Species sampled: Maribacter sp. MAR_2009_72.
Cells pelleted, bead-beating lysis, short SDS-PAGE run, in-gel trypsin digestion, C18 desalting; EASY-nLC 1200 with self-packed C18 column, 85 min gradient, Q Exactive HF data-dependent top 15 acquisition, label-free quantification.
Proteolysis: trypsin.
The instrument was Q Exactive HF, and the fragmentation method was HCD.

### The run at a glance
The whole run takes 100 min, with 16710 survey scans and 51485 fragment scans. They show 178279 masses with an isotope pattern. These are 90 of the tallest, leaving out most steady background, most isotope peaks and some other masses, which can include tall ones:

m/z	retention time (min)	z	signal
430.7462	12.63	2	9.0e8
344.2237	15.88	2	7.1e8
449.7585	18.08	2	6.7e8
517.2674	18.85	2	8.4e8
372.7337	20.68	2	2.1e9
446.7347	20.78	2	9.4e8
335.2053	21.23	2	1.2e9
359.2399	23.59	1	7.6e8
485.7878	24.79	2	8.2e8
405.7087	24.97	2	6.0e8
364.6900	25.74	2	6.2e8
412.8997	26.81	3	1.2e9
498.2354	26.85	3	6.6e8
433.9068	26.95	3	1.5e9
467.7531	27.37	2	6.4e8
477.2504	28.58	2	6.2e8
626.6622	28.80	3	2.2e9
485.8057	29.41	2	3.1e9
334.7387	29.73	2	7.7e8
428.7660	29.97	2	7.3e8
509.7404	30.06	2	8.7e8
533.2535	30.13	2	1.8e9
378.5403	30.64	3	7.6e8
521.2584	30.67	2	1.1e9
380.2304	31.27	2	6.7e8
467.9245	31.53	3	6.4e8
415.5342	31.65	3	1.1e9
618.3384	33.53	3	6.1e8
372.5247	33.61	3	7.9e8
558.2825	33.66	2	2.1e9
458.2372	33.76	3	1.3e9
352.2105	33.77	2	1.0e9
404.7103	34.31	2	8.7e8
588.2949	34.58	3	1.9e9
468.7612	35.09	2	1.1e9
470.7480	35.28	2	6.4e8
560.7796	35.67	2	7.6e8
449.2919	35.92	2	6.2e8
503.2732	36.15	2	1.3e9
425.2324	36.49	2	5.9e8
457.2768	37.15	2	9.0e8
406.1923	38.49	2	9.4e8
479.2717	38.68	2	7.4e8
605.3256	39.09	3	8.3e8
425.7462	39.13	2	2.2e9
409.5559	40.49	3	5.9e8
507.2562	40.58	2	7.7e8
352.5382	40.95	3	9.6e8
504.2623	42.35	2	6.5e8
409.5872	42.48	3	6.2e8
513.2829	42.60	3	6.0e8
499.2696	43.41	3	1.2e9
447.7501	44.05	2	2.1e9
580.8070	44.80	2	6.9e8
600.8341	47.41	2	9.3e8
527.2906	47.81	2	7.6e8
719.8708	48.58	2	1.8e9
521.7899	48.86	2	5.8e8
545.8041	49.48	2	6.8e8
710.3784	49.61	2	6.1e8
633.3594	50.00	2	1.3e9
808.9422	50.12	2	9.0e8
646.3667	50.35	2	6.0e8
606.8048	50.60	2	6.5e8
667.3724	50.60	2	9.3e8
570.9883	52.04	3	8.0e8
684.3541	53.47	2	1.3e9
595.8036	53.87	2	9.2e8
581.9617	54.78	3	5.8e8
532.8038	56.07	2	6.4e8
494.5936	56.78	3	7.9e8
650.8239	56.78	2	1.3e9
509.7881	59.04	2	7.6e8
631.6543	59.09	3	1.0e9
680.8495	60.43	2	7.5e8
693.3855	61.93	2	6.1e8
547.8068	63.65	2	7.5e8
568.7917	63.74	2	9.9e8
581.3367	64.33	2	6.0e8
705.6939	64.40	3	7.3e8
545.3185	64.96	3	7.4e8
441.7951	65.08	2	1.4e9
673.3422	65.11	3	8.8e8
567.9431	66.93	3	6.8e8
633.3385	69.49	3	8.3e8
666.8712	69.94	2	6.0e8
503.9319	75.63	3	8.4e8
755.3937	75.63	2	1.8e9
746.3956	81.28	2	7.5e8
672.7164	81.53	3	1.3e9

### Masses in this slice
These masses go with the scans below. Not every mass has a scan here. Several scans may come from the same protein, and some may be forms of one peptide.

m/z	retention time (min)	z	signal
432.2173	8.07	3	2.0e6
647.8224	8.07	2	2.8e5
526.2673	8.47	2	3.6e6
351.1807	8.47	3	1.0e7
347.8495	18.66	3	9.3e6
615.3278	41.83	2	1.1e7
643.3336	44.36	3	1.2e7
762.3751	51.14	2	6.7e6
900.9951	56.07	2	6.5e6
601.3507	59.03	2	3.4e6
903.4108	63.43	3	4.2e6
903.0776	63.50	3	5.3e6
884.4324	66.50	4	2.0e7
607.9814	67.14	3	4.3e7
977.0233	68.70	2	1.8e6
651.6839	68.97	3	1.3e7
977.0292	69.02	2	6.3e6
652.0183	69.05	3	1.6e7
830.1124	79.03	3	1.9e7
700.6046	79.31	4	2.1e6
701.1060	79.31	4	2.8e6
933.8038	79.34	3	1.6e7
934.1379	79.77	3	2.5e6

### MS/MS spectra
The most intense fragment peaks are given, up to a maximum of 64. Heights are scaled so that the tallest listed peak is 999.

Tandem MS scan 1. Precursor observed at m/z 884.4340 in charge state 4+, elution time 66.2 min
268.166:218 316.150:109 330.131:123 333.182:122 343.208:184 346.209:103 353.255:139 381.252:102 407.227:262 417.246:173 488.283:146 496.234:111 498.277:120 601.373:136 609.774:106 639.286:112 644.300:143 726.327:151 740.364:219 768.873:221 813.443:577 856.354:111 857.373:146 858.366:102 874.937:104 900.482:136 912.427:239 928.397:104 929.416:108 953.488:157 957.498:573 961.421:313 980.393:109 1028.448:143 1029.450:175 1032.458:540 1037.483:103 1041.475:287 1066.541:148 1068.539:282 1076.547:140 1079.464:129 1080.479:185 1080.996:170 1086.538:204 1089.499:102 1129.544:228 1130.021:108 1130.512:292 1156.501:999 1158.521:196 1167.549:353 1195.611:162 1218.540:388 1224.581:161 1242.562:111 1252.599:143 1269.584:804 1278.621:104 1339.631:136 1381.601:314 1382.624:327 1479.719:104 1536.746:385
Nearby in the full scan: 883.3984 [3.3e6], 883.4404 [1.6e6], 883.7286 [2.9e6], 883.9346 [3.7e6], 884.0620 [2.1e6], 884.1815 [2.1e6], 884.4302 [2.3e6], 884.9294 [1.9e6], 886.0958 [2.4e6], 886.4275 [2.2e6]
Fragment matches: 346.209 (y3) | 417.246 (y4) | 488.283 (y5) | 601.373 (y6) | 813.443 (y8) | 407.227 (y8++) | 900.482 (y9) | 957.498 (y10) | 1086.538 (y11) | 1076.547 (y21++) | 644.300 (b6) | 961.421 (b9) | 1032.458 (b10) | 1218.540 (b11) | 609.774 (b11++) | 1381.601 (b12) | 1089.499 (b19++) | 1167.549 (b21++) | 1129.544 (b32+++) | 1068.539 (y11-H2O) | 1037.483 (b18-NH3++) | 1080.479 (b19-H2O++) | 1080.996 (b19-NH3++) | 1130.021 (b20-H2O++) | 1130.512 (b20-NH3++) | 316.150 (internal-VES)
Call: RVESGDTTDAWYPQLHSFSVGLEGSPDLAAAQK at M+2
ID confidence: 99%

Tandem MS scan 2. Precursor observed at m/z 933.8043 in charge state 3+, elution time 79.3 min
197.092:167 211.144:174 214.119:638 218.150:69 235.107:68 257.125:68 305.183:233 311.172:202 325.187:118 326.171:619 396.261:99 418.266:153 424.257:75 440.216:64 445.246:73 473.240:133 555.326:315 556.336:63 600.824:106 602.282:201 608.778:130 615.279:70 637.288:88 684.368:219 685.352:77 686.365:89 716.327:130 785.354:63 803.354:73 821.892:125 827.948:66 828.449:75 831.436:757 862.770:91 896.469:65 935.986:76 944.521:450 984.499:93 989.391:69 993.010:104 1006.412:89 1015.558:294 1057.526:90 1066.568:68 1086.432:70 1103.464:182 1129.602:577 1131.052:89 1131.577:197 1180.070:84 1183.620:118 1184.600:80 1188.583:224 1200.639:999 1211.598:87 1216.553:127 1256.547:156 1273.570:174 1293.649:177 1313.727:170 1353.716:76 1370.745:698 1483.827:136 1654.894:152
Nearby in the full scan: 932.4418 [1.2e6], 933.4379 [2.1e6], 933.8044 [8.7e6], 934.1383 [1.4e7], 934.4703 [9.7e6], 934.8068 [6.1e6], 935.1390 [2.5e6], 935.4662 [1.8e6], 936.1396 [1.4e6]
Fragment matches: 218.150 (y2) | 305.183 (y3) | 418.266 (y4) | 555.326 (y5) | 684.368 (y6) | 831.436 (y7) | 944.521 (y8) | 1015.558 (y9) | 1129.602 (y10) | 1200.639 (y11) | 600.824 (y11++) | 1313.727 (y12) | 1370.745 (y13) | 1483.827 (y14) | 1654.894 (y16) | 827.948 (y16++) | 935.986 (y18++) | 993.010 (y19++) | 1057.526 (y20++) | 1188.583 (y22++) | 1293.649 (y24++) | 862.770 (y24+++) | 214.119 (b2) | 311.172 (b3) | 424.257 (b4) | 1183.620 (y11-NH3) | 1353.716 (y13-NH3) | 984.499 (y19-NH3++) | 1180.070 (y22-NH3++) | 197.092 (b2-NH3) | 396.261 (a4) | 211.144 (internal-PI) | 257.125 (internal-ANA) | 325.187 (internal-NPI) | 326.171 (internal-PID) | 440.216 (internal-NPID) | 473.240 (internal-PIDF) | 602.282 (internal-PIDFE) | 716.327 (internal-PIDFEN) | 828.449 (y16++ iso1)
Call: VNPIDFENSEGNLGIANALFEHLSAK
ID confidence: 99%
From: Adenylosuccinate lyase (SAMN05192540_3417, A0A1H4TB37, Maribacter dokdonensis)

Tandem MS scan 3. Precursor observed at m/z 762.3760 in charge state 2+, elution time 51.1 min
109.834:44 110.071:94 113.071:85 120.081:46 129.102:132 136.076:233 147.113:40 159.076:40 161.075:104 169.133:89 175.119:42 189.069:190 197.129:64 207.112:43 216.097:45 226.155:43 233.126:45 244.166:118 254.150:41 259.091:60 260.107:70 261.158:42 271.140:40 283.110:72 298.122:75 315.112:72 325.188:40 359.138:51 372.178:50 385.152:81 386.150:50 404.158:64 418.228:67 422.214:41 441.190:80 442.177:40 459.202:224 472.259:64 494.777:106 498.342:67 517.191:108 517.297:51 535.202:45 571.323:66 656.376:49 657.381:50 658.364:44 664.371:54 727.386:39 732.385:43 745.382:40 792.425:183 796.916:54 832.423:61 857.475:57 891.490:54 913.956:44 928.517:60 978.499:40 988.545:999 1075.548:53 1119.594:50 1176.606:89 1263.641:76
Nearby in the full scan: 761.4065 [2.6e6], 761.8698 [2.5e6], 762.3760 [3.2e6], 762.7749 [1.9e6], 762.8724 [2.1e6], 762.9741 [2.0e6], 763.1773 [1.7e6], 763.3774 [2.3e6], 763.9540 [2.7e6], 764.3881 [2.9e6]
Fragment matches: 147.113 (y1) | 244.166 (y2) | 418.228 (y4) | 517.297 (y5) | 664.371 (y6) | 792.425 (y8) | 891.490 (y9) | 988.545 (y10) | 494.777 (y10++) | 1119.594 (y11) | 1176.606 (y12) | 1263.641 (y13) | 189.069 (b2) | 260.107 (b3) | 404.158 (b5) | 535.202 (b6) | 129.102 (y1-H2O) | 226.155 (y2-H2O) | 386.150 (b5-H2O) | 517.191 (b6-H2O) | 161.075 (a2) | 159.076 (internal-AS) | 169.133 (internal-PV-CO) | 197.129 (internal-PV) | 216.097 (internal-ASG) | 254.150 (internal-PVG) | 325.188 (internal-PVGA) | 472.259 (internal-PVGAF) | 571.323 (internal-PVGAFV) | 120.081 (F immonium)
Call: GMASGMPVGAFVSSPK at M+1
ID confidence: 99%

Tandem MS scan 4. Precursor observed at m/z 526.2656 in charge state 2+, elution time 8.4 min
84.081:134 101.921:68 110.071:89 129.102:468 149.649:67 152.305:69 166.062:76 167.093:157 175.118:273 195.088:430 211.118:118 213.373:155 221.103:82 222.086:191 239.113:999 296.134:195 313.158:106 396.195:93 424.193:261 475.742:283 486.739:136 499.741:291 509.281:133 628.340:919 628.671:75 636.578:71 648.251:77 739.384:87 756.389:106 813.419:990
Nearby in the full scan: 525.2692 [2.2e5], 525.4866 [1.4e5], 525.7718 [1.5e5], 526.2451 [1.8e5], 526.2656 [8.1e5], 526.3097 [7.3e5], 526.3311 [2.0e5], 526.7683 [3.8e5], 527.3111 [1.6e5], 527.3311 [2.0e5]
Fragment matches: 175.118 (y1) | 628.340 (y6) | 813.419 (y8) | 475.742 (y9++) | 239.113 (b2) | 296.134 (b3) | 424.193 (b4) | 221.103 (b2-H2O) | 211.118 (a2) | 396.195 (a4) | 167.093 (internal-HG-CO) | 195.088 (internal-HG) | 110.071 (H immonium)
Call: THGQPASPTR
ID confidence: 99%
From: Adenylosuccinate lyase (SAMN05192540_3417, A0A1H4TB37, Maribacter dokdonensis)

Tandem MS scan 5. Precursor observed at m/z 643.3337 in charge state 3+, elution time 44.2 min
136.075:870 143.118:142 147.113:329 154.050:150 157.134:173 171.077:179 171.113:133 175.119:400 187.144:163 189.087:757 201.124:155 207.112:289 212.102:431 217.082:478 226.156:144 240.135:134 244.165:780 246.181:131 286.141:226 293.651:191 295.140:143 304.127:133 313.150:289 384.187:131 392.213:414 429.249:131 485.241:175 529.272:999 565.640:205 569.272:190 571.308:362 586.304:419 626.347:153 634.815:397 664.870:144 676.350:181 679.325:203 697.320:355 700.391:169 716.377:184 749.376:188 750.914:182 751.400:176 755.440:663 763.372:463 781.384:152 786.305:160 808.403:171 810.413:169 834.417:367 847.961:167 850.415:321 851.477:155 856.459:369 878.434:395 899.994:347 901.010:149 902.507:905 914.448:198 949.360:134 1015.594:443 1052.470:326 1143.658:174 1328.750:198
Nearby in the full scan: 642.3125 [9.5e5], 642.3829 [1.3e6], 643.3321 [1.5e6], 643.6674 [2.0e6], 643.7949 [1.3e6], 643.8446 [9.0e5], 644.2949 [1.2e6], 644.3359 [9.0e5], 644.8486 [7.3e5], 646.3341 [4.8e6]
Fragment matches: 147.113 (y1) | 392.213 (y4) | 529.272 (y5) | 755.440 (y7) | 902.507 (y8) | 1015.594 (y9) | 1143.658 (y10) | 1328.750 (y12) | 664.870 (y12++) | 700.391 (y13++) | 750.914 (y14++) | 856.459 (y16++) | 571.308 (y16+++) | 217.082 (b2) | 189.087 (a2) | 286.141 (a3) | 295.140 (internal-PNT-H2O) | 313.150 (internal-PNT) | 384.187 (internal-PNTA) | 569.272 (internal-PNTAGQ)
Call: SEPNTAGQQLFILHSGTK
ID confidence: 99%

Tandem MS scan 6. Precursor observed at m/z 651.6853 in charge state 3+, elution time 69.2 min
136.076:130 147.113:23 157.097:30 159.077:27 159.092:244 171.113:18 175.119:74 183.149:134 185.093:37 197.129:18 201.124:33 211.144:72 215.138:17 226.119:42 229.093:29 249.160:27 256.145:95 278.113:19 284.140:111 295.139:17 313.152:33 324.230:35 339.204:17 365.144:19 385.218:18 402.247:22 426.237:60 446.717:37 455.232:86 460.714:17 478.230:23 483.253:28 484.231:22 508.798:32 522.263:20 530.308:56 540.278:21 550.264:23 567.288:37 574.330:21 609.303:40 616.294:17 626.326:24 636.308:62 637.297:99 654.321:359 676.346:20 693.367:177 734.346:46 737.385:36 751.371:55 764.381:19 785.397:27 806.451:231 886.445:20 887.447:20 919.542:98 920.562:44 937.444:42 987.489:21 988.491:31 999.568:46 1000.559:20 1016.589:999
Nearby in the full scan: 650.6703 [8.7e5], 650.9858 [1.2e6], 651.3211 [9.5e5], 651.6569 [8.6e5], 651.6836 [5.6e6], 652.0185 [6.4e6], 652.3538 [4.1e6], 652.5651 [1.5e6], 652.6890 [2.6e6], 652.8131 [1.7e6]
Fragment matches: 175.119 (y1) | 402.247 (y3) | 530.308 (y4) | 693.367 (y5) | 806.451 (y6) | 919.542 (y7) | 1016.589 (y8) | 508.798 (y8++) | 185.093 (b2) | 313.152 (b3) | 426.237 (b4) | 483.253 (b5) | 540.278 (b6) | 654.321 (b7) | 751.371 (b8) | 937.444 (b9) | 385.218 (y3-NH3) | 676.346 (y5-NH3) | 999.568 (y8-NH3) | 295.139 (b3-H2O) | 522.263 (b6-H2O) | 636.308 (b7-H2O) | 637.297 (b7-NH3) | 734.346 (b8-NH3) | 157.097 (a2) | 626.326 (a7) | 171.113 (internal-LG) | 183.149 (internal-PI-CO) | 211.144 (internal-PI) | 226.119 (internal-PQ) | 229.093 (internal-GGN) | 256.145 (internal-PW-CO) | 284.140 (internal-PW) | 324.230 (internal-PIL) | 339.204 (internal-PQL) | 567.288 (internal-PQLGGN) | 136.076 (Y immonium) | 159.092 (W immonium)
Call: SPQLGGNPWPILYQNLR
ID confidence: 98%

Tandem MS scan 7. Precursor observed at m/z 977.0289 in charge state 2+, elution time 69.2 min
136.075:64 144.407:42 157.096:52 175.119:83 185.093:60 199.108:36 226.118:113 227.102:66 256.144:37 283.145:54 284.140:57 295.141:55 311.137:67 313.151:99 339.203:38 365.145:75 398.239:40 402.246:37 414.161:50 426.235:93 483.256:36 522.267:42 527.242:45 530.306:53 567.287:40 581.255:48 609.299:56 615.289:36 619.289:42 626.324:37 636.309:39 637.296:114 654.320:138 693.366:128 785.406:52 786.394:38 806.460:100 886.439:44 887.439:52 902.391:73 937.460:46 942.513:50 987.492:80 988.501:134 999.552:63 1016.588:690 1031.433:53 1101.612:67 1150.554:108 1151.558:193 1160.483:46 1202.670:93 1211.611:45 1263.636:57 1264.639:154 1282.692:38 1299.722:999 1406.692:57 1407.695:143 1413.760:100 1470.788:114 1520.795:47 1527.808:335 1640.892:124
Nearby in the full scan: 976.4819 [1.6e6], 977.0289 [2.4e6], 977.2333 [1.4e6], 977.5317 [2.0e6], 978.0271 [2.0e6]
The same neutral mass as scan 6, in a different charge state and at about the same time. Shared peaks include that scan's b7, b9, y1, y3, y4, y5, y6 and y8.
Fragment matches: 175.119 (y1) | 402.246 (y3) | 530.306 (y4) | 693.366 (y5) | 806.460 (y6) | 1016.588 (y8) | 1202.670 (y9) | 1299.722 (y10) | 1413.760 (y11) | 1470.788 (y12) | 1527.808 (y13) | 1640.892 (y14) | 185.093 (b2) | 313.151 (b3) | 426.235 (b4) | 483.256 (b5) | 654.320 (b7) | 937.460 (b9) | 1282.692 (y10-NH3) | 295.141 (b3-H2O) | 522.267 (b6-H2O) | 636.309 (b7-H2O) | 637.296 (b7-NH3) | 157.096 (a2) | 398.239 (a4) | 626.324 (a7) | 226.118 (internal-PQ) | 256.144 (internal-PW-CO) | 284.140 (internal-PW) | 339.203 (internal-PQL) | 567.287 (internal-PQLGGN) | 136.075 (Y immonium)
Call: SPQLGGNPWPILYQNLR
ID confidence: 90%

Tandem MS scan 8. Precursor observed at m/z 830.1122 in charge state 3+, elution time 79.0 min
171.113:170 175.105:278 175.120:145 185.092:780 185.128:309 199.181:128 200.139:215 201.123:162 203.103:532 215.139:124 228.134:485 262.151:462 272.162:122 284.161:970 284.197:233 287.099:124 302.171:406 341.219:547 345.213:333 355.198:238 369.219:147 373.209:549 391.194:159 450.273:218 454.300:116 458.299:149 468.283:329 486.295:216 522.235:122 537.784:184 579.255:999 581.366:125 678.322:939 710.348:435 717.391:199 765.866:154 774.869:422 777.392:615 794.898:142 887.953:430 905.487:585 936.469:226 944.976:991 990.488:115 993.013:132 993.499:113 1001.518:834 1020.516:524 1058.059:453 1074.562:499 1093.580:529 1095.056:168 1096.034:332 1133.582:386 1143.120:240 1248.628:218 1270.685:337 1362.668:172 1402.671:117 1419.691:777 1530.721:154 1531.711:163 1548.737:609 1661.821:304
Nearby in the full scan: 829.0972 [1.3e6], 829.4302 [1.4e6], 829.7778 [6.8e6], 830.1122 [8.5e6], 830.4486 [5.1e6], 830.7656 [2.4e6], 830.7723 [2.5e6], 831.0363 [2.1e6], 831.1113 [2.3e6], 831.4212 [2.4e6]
Fragment matches: 175.120 (y1) | 262.151 (y2) | 391.194 (y3) | 522.235 (y4) | 579.255 (y5) | 678.322 (y6) | 777.392 (y7) | 905.487 (y8) | 1020.516 (y9) | 1248.628 (y11) | 1362.668 (y12) | 1419.691 (y13) | 710.348 (y13++) | 1548.737 (y14) | 774.869 (y14++) | 1661.821 (y15) | 887.953 (y16++) | 944.976 (y17++) | 1001.518 (y18++) | 1058.059 (y19++) | 1093.580 (y20++) | 1143.120 (y21++) | 203.103 (b2) | 302.171 (b3) | 373.209 (b4) | 486.295 (b5) | 1402.671 (y13-NH3) | 1530.721 (y14-H2O) | 1531.711 (y14-NH3) | 765.866 (y14-H2O++) | 936.469 (y17-NH3++) | 993.013 (y18-NH3++) | 185.092 (b2-H2O) | 284.161 (b3-H2O) | 355.198 (b4-H2O) | 468.283 (b5-H2O) | 581.366 (b6-H2O) | 175.105 (a2) | 345.213 (a4) | 458.299 (a5) | 171.113 (internal-VA) | 185.128 (internal-AL) | 200.139 (internal-LN-CO) | 201.123 (internal-TV) | 228.134 (internal-LN) | 272.162 (internal-TVA) | 284.197 (internal-VAL) | 287.099 (internal-GND) | 341.219 (internal-LLN) | 454.300 (internal-LLNL)
Call: TTVALLNLLEGNDIDKVVGMESR at M+1
ID confidence: 99%

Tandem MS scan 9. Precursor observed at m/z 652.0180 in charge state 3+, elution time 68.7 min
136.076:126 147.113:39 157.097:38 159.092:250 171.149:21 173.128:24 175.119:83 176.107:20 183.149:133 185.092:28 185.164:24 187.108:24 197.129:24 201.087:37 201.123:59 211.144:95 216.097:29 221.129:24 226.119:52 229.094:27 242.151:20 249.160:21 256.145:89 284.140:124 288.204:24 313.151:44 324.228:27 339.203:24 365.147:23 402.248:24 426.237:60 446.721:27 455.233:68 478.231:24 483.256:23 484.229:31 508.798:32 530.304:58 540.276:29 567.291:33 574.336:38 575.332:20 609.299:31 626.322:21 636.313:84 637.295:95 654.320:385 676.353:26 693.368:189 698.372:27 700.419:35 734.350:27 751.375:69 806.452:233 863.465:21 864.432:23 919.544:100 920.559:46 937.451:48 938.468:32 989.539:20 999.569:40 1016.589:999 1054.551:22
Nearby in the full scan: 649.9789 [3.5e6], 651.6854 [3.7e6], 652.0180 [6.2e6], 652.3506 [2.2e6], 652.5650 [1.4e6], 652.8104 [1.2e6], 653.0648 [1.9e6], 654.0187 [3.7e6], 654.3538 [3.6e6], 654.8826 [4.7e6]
Fragment matches: 175.119 (y1) | 288.204 (y2) | 402.248 (y3) | 530.304 (y4) | 693.368 (y5) | 806.452 (y6) | 919.544 (y7) | 1016.589 (y8) | 508.798 (y8++) | 185.092 (b2) | 313.151 (b3) | 426.237 (b4) | 483.256 (b5) | 540.276 (b6) | 654.320 (b7) | 751.375 (b8) | 937.451 (b9) | 999.569 (y8-NH3) | 636.313 (b7-H2O) | 637.295 (b7-NH3) | 734.350 (b8-NH3) | 157.097 (a2) | 626.322 (a7) | 183.149 (internal-PI-CO) | 211.144 (internal-PI) | 226.119 (internal-PQ) | 229.094 (internal-GGN) | 242.151 (internal-QL) | 256.145 (internal-PW-CO) | 284.140 (internal-PW) | 324.228 (internal-PIL) | 339.203 (internal-PQL) | 567.291 (internal-PQLGGN) | 136.076 (Y immonium) | 159.092 (W immonium)
Call: SPQLGGNPWPILYQNLR at M+1
ID confidence: 99%

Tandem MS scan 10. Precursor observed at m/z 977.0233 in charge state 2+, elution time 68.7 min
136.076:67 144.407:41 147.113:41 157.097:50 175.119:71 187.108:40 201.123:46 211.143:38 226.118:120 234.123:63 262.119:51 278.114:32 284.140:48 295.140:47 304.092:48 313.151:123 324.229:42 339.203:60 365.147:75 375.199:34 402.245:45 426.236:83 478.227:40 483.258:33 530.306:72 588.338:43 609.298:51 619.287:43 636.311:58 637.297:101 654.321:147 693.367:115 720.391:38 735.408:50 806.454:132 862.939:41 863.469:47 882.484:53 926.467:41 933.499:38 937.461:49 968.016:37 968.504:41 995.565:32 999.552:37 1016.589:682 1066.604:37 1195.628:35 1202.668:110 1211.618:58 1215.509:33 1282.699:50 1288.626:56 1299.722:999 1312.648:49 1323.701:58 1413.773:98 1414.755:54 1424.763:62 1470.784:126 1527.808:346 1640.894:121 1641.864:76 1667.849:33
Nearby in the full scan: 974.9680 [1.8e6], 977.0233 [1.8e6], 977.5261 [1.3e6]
Same neutral mass as scan 6, at another charge. The peaks in common include that scan's b7, b9, y1, y3, y4, y5, y6 and y8.
Fragment matches: 175.119 (y1) | 402.245 (y3) | 530.306 (y4) | 693.367 (y5) | 806.454 (y6) | 1016.589 (y8) | 1202.668 (y9) | 1299.722 (y10) | 1413.773 (y11) | 1470.784 (y12) | 1527.808 (y13) | 1640.894 (y14) | 933.499 (y16++) | 313.151 (b3) | 426.236 (b4) | 483.258 (b5) | 654.321 (b7) | 937.461 (b9) | 1282.699 (y10-NH3) | 295.140 (b3-H2O) | 636.311 (b7-H2O) | 637.297 (b7-NH3) | 157.097 (a2) | 968.016 (prec-H2O++) | 968.504 (prec-NH3++) | 211.143 (internal-PI) | 226.118 (internal-PQ) | 284.140 (internal-PW) | 324.229 (internal-PIL) | 339.203 (internal-PQL) | 136.076 (Y immonium)
Call: SPQLGGNPWPILYQNLR
ID confidence: 99%

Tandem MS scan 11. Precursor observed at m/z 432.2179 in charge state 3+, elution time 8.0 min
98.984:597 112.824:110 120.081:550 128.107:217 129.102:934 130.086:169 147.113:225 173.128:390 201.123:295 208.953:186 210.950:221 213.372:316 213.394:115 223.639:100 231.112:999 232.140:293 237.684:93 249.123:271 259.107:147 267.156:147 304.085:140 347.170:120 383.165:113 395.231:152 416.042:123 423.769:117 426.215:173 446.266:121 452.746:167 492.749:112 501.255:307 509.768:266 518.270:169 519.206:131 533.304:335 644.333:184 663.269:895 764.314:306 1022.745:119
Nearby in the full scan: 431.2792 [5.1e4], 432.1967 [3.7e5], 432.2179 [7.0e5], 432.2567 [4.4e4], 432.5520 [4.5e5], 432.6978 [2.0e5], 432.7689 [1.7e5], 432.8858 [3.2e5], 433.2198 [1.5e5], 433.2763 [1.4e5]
Fragment matches: 147.113 (y1) | 223.639 (y4++) | 533.304 (y5) | 267.156 (y5++) | 395.231 (y7++) | 452.746 (y8++) | 509.768 (y9++) | 129.102 (y1-H2O) | 130.086 (y1-NH3) | 644.333 (y6-NH3) | 501.255 (y9-NH3++) | 259.107 (b2-H2O) | 249.123 (a2) | 426.215 (prec-H2O+++) | 120.081 (F immonium)
Call: EFNDKQSGNKK
ID confidence: 99%

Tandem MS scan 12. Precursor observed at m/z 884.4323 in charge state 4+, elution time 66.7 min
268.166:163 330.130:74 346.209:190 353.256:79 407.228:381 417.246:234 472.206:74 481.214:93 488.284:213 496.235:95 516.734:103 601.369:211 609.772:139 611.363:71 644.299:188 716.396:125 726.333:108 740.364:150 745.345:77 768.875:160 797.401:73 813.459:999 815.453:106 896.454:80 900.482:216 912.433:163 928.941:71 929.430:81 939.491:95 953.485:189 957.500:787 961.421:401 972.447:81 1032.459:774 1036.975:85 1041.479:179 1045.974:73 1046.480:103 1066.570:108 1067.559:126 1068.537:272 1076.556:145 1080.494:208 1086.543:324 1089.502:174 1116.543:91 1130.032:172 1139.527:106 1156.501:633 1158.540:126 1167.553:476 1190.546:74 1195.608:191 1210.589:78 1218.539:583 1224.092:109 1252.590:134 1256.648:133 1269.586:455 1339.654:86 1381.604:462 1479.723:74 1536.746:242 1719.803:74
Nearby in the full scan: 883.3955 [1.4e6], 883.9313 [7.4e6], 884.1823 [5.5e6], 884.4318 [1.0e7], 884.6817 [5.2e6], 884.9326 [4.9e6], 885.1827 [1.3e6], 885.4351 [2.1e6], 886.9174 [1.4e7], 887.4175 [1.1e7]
Fragment matches: 346.209 (y3) | 417.246 (y4) | 488.284 (y5) | 601.369 (y6) | 716.396 (y7) | 407.228 (y8++) | 900.482 (y9) | 957.500 (y10) | 1086.543 (y11) | 1256.648 (y13) | 1076.556 (y21++) | 644.299 (b6) | 745.345 (b7) | 961.421 (b9) | 481.214 (b9++) | 1032.459 (b10) | 516.734 (b10++) | 1218.539 (b11) | 609.772 (b11++) | 1381.604 (b12) | 1719.803 (b15) | 928.941 (b16++) | 972.447 (b17++) | 1045.974 (b18++) | 1089.502 (b19++) | 1167.553 (b21++) | 1224.092 (b22++) | 939.491 (y10-H2O) | 1068.537 (y11-H2O) | 1067.559 (y21-H2O++) | 472.206 (b9-H2O++) | 1036.975 (b18-H2O++) | 1080.494 (b19-H2O++) | 1130.032 (b20-H2O++) | 1158.540 (b21-H2O++) | 1190.546 (a11) | 1046.480 (b18++ iso1)
Call: RVESGDTTDAWYPQLHSFSVGLEGSPDLAAAQK at M+2
ID confidence: 99%

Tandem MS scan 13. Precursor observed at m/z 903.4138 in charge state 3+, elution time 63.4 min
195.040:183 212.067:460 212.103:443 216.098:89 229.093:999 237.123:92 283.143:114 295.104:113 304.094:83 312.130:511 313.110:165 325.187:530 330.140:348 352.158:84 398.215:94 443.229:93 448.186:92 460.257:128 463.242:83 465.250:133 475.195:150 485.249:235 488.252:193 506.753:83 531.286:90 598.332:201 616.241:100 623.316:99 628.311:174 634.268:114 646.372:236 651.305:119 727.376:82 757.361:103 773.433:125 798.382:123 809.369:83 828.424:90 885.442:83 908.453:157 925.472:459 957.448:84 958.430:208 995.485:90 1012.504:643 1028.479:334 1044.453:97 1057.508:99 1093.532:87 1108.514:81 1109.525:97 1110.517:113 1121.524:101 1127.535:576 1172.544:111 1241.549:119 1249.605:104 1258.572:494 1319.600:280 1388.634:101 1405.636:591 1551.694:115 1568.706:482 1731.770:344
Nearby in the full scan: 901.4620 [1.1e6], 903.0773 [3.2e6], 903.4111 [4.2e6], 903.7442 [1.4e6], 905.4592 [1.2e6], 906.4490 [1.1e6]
Fragment matches: 398.215 (y3) | 485.249 (y4) | 598.332 (y5) | 727.376 (y6) | 828.424 (y7) | 925.472 (y8) | 463.242 (y8++) | 1012.504 (y9) | 506.753 (y9++) | 1127.535 (y10) | 1258.572 (y11) | 1405.636 (y12) | 1568.706 (y13) | 1731.770 (y14) | 1028.479 (y17++) | 229.093 (b2) | 330.140 (b3) | 908.453 (y8-NH3) | 995.485 (y9-NH3) | 1109.525 (y10-H2O) | 1110.517 (y10-NH3) | 1241.549 (y11-NH3) | 1388.634 (y12-NH3) | 1551.694 (y13-NH3) | 212.067 (b2-NH3) | 312.130 (b3-H2O) | 313.110 (b3-NH3) | 475.195 (b4-H2O) | 957.448 (b9-H2O) | 958.430 (b9-NH3) | 212.103 (internal-PN) | 216.098 (internal-NT) | 283.143 (internal-APN) | 325.187 (internal-PNL) | 488.252 (internal-PNLY) | 798.382 (internal-PNLYYF)
Call: NNTYSAPNLYYFMDSPTELSNHK at M+2
ID confidence: 99%

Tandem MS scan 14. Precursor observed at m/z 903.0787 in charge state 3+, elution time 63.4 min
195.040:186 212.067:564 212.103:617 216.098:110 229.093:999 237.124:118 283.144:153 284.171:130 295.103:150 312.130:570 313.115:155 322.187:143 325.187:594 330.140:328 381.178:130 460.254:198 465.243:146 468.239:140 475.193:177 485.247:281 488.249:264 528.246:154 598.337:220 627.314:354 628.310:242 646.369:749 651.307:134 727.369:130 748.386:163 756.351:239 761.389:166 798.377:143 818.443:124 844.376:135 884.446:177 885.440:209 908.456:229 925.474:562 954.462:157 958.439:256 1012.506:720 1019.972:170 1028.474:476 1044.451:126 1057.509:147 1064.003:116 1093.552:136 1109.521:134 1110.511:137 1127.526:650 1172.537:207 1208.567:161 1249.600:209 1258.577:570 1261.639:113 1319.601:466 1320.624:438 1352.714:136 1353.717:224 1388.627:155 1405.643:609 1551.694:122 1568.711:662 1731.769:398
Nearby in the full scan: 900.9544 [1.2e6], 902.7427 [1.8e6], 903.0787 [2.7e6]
Fragment matches: 284.171 (y2) | 485.247 (y4) | 598.337 (y5) | 727.369 (y6) | 925.474 (y8) | 1012.506 (y9) | 1127.526 (y10) | 1258.577 (y11) | 1405.643 (y12) | 1568.711 (y13) | 1731.769 (y14) | 1028.474 (y17++) | 1064.003 (y18++) | 229.093 (b2) | 330.140 (b3) | 908.456 (y8-NH3) | 1109.521 (y10-H2O) | 1110.511 (y10-NH3) | 1388.627 (y12-NH3) | 1551.694 (y13-NH3) | 1019.972 (y17-NH3++) | 212.067 (b2-NH3) | 312.130 (b3-H2O) | 313.115 (b3-NH3) | 475.193 (b4-H2O) | 958.439 (b9-NH3) | 212.103 (internal-PN) | 216.098 (internal-NT) | 325.187 (internal-PNL) | 488.249 (internal-PNLY) | 798.377 (internal-PNLYYF)
Call: NNTYSAPNLYYFMDSPTELSNHK at M+1
ID confidence: 99%

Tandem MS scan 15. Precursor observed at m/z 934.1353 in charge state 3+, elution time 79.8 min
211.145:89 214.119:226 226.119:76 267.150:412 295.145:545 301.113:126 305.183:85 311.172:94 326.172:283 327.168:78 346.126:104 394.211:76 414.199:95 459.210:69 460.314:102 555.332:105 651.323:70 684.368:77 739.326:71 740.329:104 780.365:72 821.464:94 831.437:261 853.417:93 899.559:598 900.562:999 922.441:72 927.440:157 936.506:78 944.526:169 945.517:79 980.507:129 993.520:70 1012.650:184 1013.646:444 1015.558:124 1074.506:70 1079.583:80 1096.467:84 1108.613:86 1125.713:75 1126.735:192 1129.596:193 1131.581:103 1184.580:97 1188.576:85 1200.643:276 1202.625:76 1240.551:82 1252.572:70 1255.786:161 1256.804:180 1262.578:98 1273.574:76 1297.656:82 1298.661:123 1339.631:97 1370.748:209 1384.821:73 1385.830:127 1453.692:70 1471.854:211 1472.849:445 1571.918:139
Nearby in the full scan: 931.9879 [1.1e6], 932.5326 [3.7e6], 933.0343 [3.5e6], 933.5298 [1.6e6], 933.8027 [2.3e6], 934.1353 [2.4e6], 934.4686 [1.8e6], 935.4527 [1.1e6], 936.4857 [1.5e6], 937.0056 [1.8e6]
Fragment matches: 305.183 (y3) | 555.332 (y5) | 684.368 (y6) | 831.437 (y7) | 944.526 (y8) | 1015.558 (y9) | 1129.596 (y10) | 1200.643 (y11) | 1370.748 (y13) | 1188.576 (y22++) | 214.119 (b2) | 311.172 (b3)
Call: VNPIDFENSEGNLGIANALFEHLSAK at M+1
ID confidence: 85%
From: Adenylosuccinate lyase (SAMN05192540_3417, A0A1H4TB37, Maribacter dokdonensis)

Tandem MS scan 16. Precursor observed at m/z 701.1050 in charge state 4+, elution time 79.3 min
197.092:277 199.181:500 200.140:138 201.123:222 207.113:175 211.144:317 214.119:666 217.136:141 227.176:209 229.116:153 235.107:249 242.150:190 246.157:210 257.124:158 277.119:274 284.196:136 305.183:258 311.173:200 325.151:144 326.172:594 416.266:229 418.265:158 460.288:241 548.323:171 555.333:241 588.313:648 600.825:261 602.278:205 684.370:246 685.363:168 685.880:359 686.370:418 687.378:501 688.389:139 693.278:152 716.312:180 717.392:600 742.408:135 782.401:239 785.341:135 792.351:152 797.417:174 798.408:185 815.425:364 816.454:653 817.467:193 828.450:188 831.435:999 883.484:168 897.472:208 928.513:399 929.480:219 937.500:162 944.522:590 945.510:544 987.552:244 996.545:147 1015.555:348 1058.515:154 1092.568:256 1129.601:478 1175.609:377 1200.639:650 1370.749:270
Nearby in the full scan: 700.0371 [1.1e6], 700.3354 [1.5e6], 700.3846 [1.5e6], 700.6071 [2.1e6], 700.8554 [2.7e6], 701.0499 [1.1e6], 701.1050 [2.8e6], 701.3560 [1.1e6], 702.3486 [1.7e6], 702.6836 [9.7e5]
Fragment matches: 305.183 (y3) | 418.265 (y4) | 555.333 (y5) | 684.370 (y6) | 831.435 (y7) | 944.522 (y8) | 1015.555 (y9) | 1129.601 (y10) | 1200.639 (y11) | 600.825 (y11++) | 1370.749 (y13) | 685.880 (y13++) | 742.408 (y14++) | 214.119 (b2) | 311.173 (b3) | 200.140 (y2-H2O) | 201.123 (y2-NH3) | 197.092 (b2-NH3) | 242.150 (internal-GIA) | 257.124 (internal-ANA) | 284.196 (internal-LGI) | 326.172 (internal-PID)
Call: VNPIDFENSEGNLGIANALFEHLSAK at M+2
ID confidence: 65%
Other contenders: VNPIDFENSEGN(deam)LGIANALFEHLSAK at M+1 - 30%
The extra dalton could be deamidation or an isotope peak.
From: Adenylosuccinate lyase (SAMN05192540_3417, A0A1H4TB37, Maribacter dokdonensis)

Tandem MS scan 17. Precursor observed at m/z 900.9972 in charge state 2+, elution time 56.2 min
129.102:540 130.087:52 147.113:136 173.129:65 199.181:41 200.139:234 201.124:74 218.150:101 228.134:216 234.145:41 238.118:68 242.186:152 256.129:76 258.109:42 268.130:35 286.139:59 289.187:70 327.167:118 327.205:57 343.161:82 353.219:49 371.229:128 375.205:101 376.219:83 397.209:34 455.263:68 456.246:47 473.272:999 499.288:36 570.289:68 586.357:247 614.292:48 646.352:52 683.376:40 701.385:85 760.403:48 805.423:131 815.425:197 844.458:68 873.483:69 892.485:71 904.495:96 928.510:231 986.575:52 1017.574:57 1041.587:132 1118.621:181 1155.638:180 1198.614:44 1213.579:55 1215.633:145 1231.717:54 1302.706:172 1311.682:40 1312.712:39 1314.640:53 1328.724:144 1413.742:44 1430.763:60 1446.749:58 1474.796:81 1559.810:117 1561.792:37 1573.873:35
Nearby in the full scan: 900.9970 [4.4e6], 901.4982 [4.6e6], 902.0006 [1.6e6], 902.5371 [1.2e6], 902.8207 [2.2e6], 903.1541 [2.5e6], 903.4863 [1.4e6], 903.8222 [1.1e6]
Fragment matches: 147.113 (y1) | 218.150 (y2) | 289.187 (y3) | 376.219 (y4) | 473.272 (y5) | 586.357 (y6) | 701.385 (y7) | 815.425 (y8) | 928.510 (y9) | 1041.587 (y10) | 1155.638 (y11) | 1302.706 (y12) | 1430.763 (y13) | 1559.810 (y14) | 844.458 (y15++) | 242.186 (b2) | 371.229 (b3) | 499.288 (b4) | 646.352 (b5) | 760.403 (b6) | 873.483 (b7) | 986.575 (b8) | 1215.633 (b10) | 1328.724 (b11) | 129.102 (y1-H2O) | 130.087 (y1-NH3) | 200.139 (y2-H2O) | 201.124 (y2-NH3) | 455.263 (y5-H2O) | 456.246 (y5-NH3) | 683.376 (y7-H2O) | 1413.742 (y13-NH3) | 353.219 (b3-H2O) | 1198.614 (b10-NH3) | 892.485 (prec-NH3++) | 228.134 (internal-NL) | 238.118 (internal-PSA-H2O) | 256.129 (internal-PSA) | 258.109 (internal-EQ) | 327.167 (internal-PSAA) | 343.161 (internal-LND) | 375.205 (internal-FNL)
Call: LKEQFNLLNDIPSAAK
ID confidence: 99%
From: Adenylosuccinate lyase (SAMN05192540_3417, A0A1H4TB37, Maribacter dokdonensis)

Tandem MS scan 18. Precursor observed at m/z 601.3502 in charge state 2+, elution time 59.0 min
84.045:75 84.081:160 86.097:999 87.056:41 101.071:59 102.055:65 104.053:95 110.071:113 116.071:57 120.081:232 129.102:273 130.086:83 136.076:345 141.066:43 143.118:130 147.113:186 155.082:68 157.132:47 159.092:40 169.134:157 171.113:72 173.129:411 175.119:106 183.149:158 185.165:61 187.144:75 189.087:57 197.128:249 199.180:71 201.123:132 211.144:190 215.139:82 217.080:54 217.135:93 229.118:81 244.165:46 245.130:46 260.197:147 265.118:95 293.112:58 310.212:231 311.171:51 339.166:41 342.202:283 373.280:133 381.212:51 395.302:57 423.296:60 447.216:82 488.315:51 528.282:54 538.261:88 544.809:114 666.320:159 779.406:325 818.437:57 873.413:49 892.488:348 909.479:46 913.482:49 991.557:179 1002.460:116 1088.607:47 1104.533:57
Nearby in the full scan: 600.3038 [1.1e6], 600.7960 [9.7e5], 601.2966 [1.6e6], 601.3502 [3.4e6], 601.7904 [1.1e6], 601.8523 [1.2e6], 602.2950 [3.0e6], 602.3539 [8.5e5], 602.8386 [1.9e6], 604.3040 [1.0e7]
Fragment matches: 175.119 (y1) | 538.261 (y4) | 666.320 (y5) | 779.406 (y6) | 892.488 (y7) | 991.557 (y8) | 1088.607 (y9) | 544.809 (y9++) | 211.144 (b2) | 310.212 (b3) | 423.296 (b4) | 183.149 (a2) | 395.302 (a4) | 84.045 (E-H2O immonium) | 86.097 (L/I immonium) | 101.071 (Q immonium) | 102.055 (E immonium) | 120.081 (F immonium)
Call: LPVIIQFSER
ID confidence: 99%

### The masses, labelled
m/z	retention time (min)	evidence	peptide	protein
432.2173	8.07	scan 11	EFNDKQSGNKK	-
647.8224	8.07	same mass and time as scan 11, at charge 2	EFNDKQSGNKK	-
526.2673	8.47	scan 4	THGQPASPTR	Adenylosuccinate lyase (A0A1H4TB37)
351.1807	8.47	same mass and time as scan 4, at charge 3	THGQPASPTR	Adenylosuccinate lyase (A0A1H4TB37)
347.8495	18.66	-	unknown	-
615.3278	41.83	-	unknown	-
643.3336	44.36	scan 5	SEPNTAGQQLFILHSGTK	-
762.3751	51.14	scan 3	GMASGMPVGAFVSSPK at M+1	-
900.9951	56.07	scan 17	LKEQFNLLNDIPSAAK	Adenylosuccinate lyase (A0A1H4TB37)
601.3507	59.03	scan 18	LPVIIQFSER	-
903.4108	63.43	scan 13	NNTYSAPNLYYFMDSPTELSNHK at M+2	-
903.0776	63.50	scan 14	NNTYSAPNLYYFMDSPTELSNHK at M+1	-
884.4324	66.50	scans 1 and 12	RVESGDTTDAWYPQLHSFSVGLEGSPDLAAAQK at M+2	-
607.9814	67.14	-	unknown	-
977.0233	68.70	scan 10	SPQLGGNPWPILYQNLR	-
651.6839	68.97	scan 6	SPQLGGNPWPILYQNLR	-
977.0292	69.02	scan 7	SPQLGGNPWPILYQNLR	-
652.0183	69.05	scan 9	SPQLGGNPWPILYQNLR at M+1	-
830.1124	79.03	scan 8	TTVALLNLLEGNDIDKVVGMESR at M+1	-
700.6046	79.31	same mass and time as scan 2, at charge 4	VNPIDFENSEGNLGIANALFEHLSAK	Adenylosuccinate lyase (A0A1H4TB37)
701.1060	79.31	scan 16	VNPIDFENSEGNLGIANALFEHLSAK at M+2 (uncertain)	Adenylosuccinate lyase (A0A1H4TB37)
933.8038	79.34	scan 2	VNPIDFENSEGNLGIANALFEHLSAK	Adenylosuccinate lyase (A0A1H4TB37)
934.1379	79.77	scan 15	VNPIDFENSEGNLGIANALFEHLSAK at M+1	Adenylosuccinate lyase (A0A1H4TB37)

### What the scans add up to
- Scans 2, 4, 15, 16 and 17: 3 peptides of Adenylosuccinate lyase (SAMN05192540_3417, A0A1H4TB37, Maribacter dokdonensis). These scans cover residues 168-177, 189-204 and 301-326 of its 447 residues.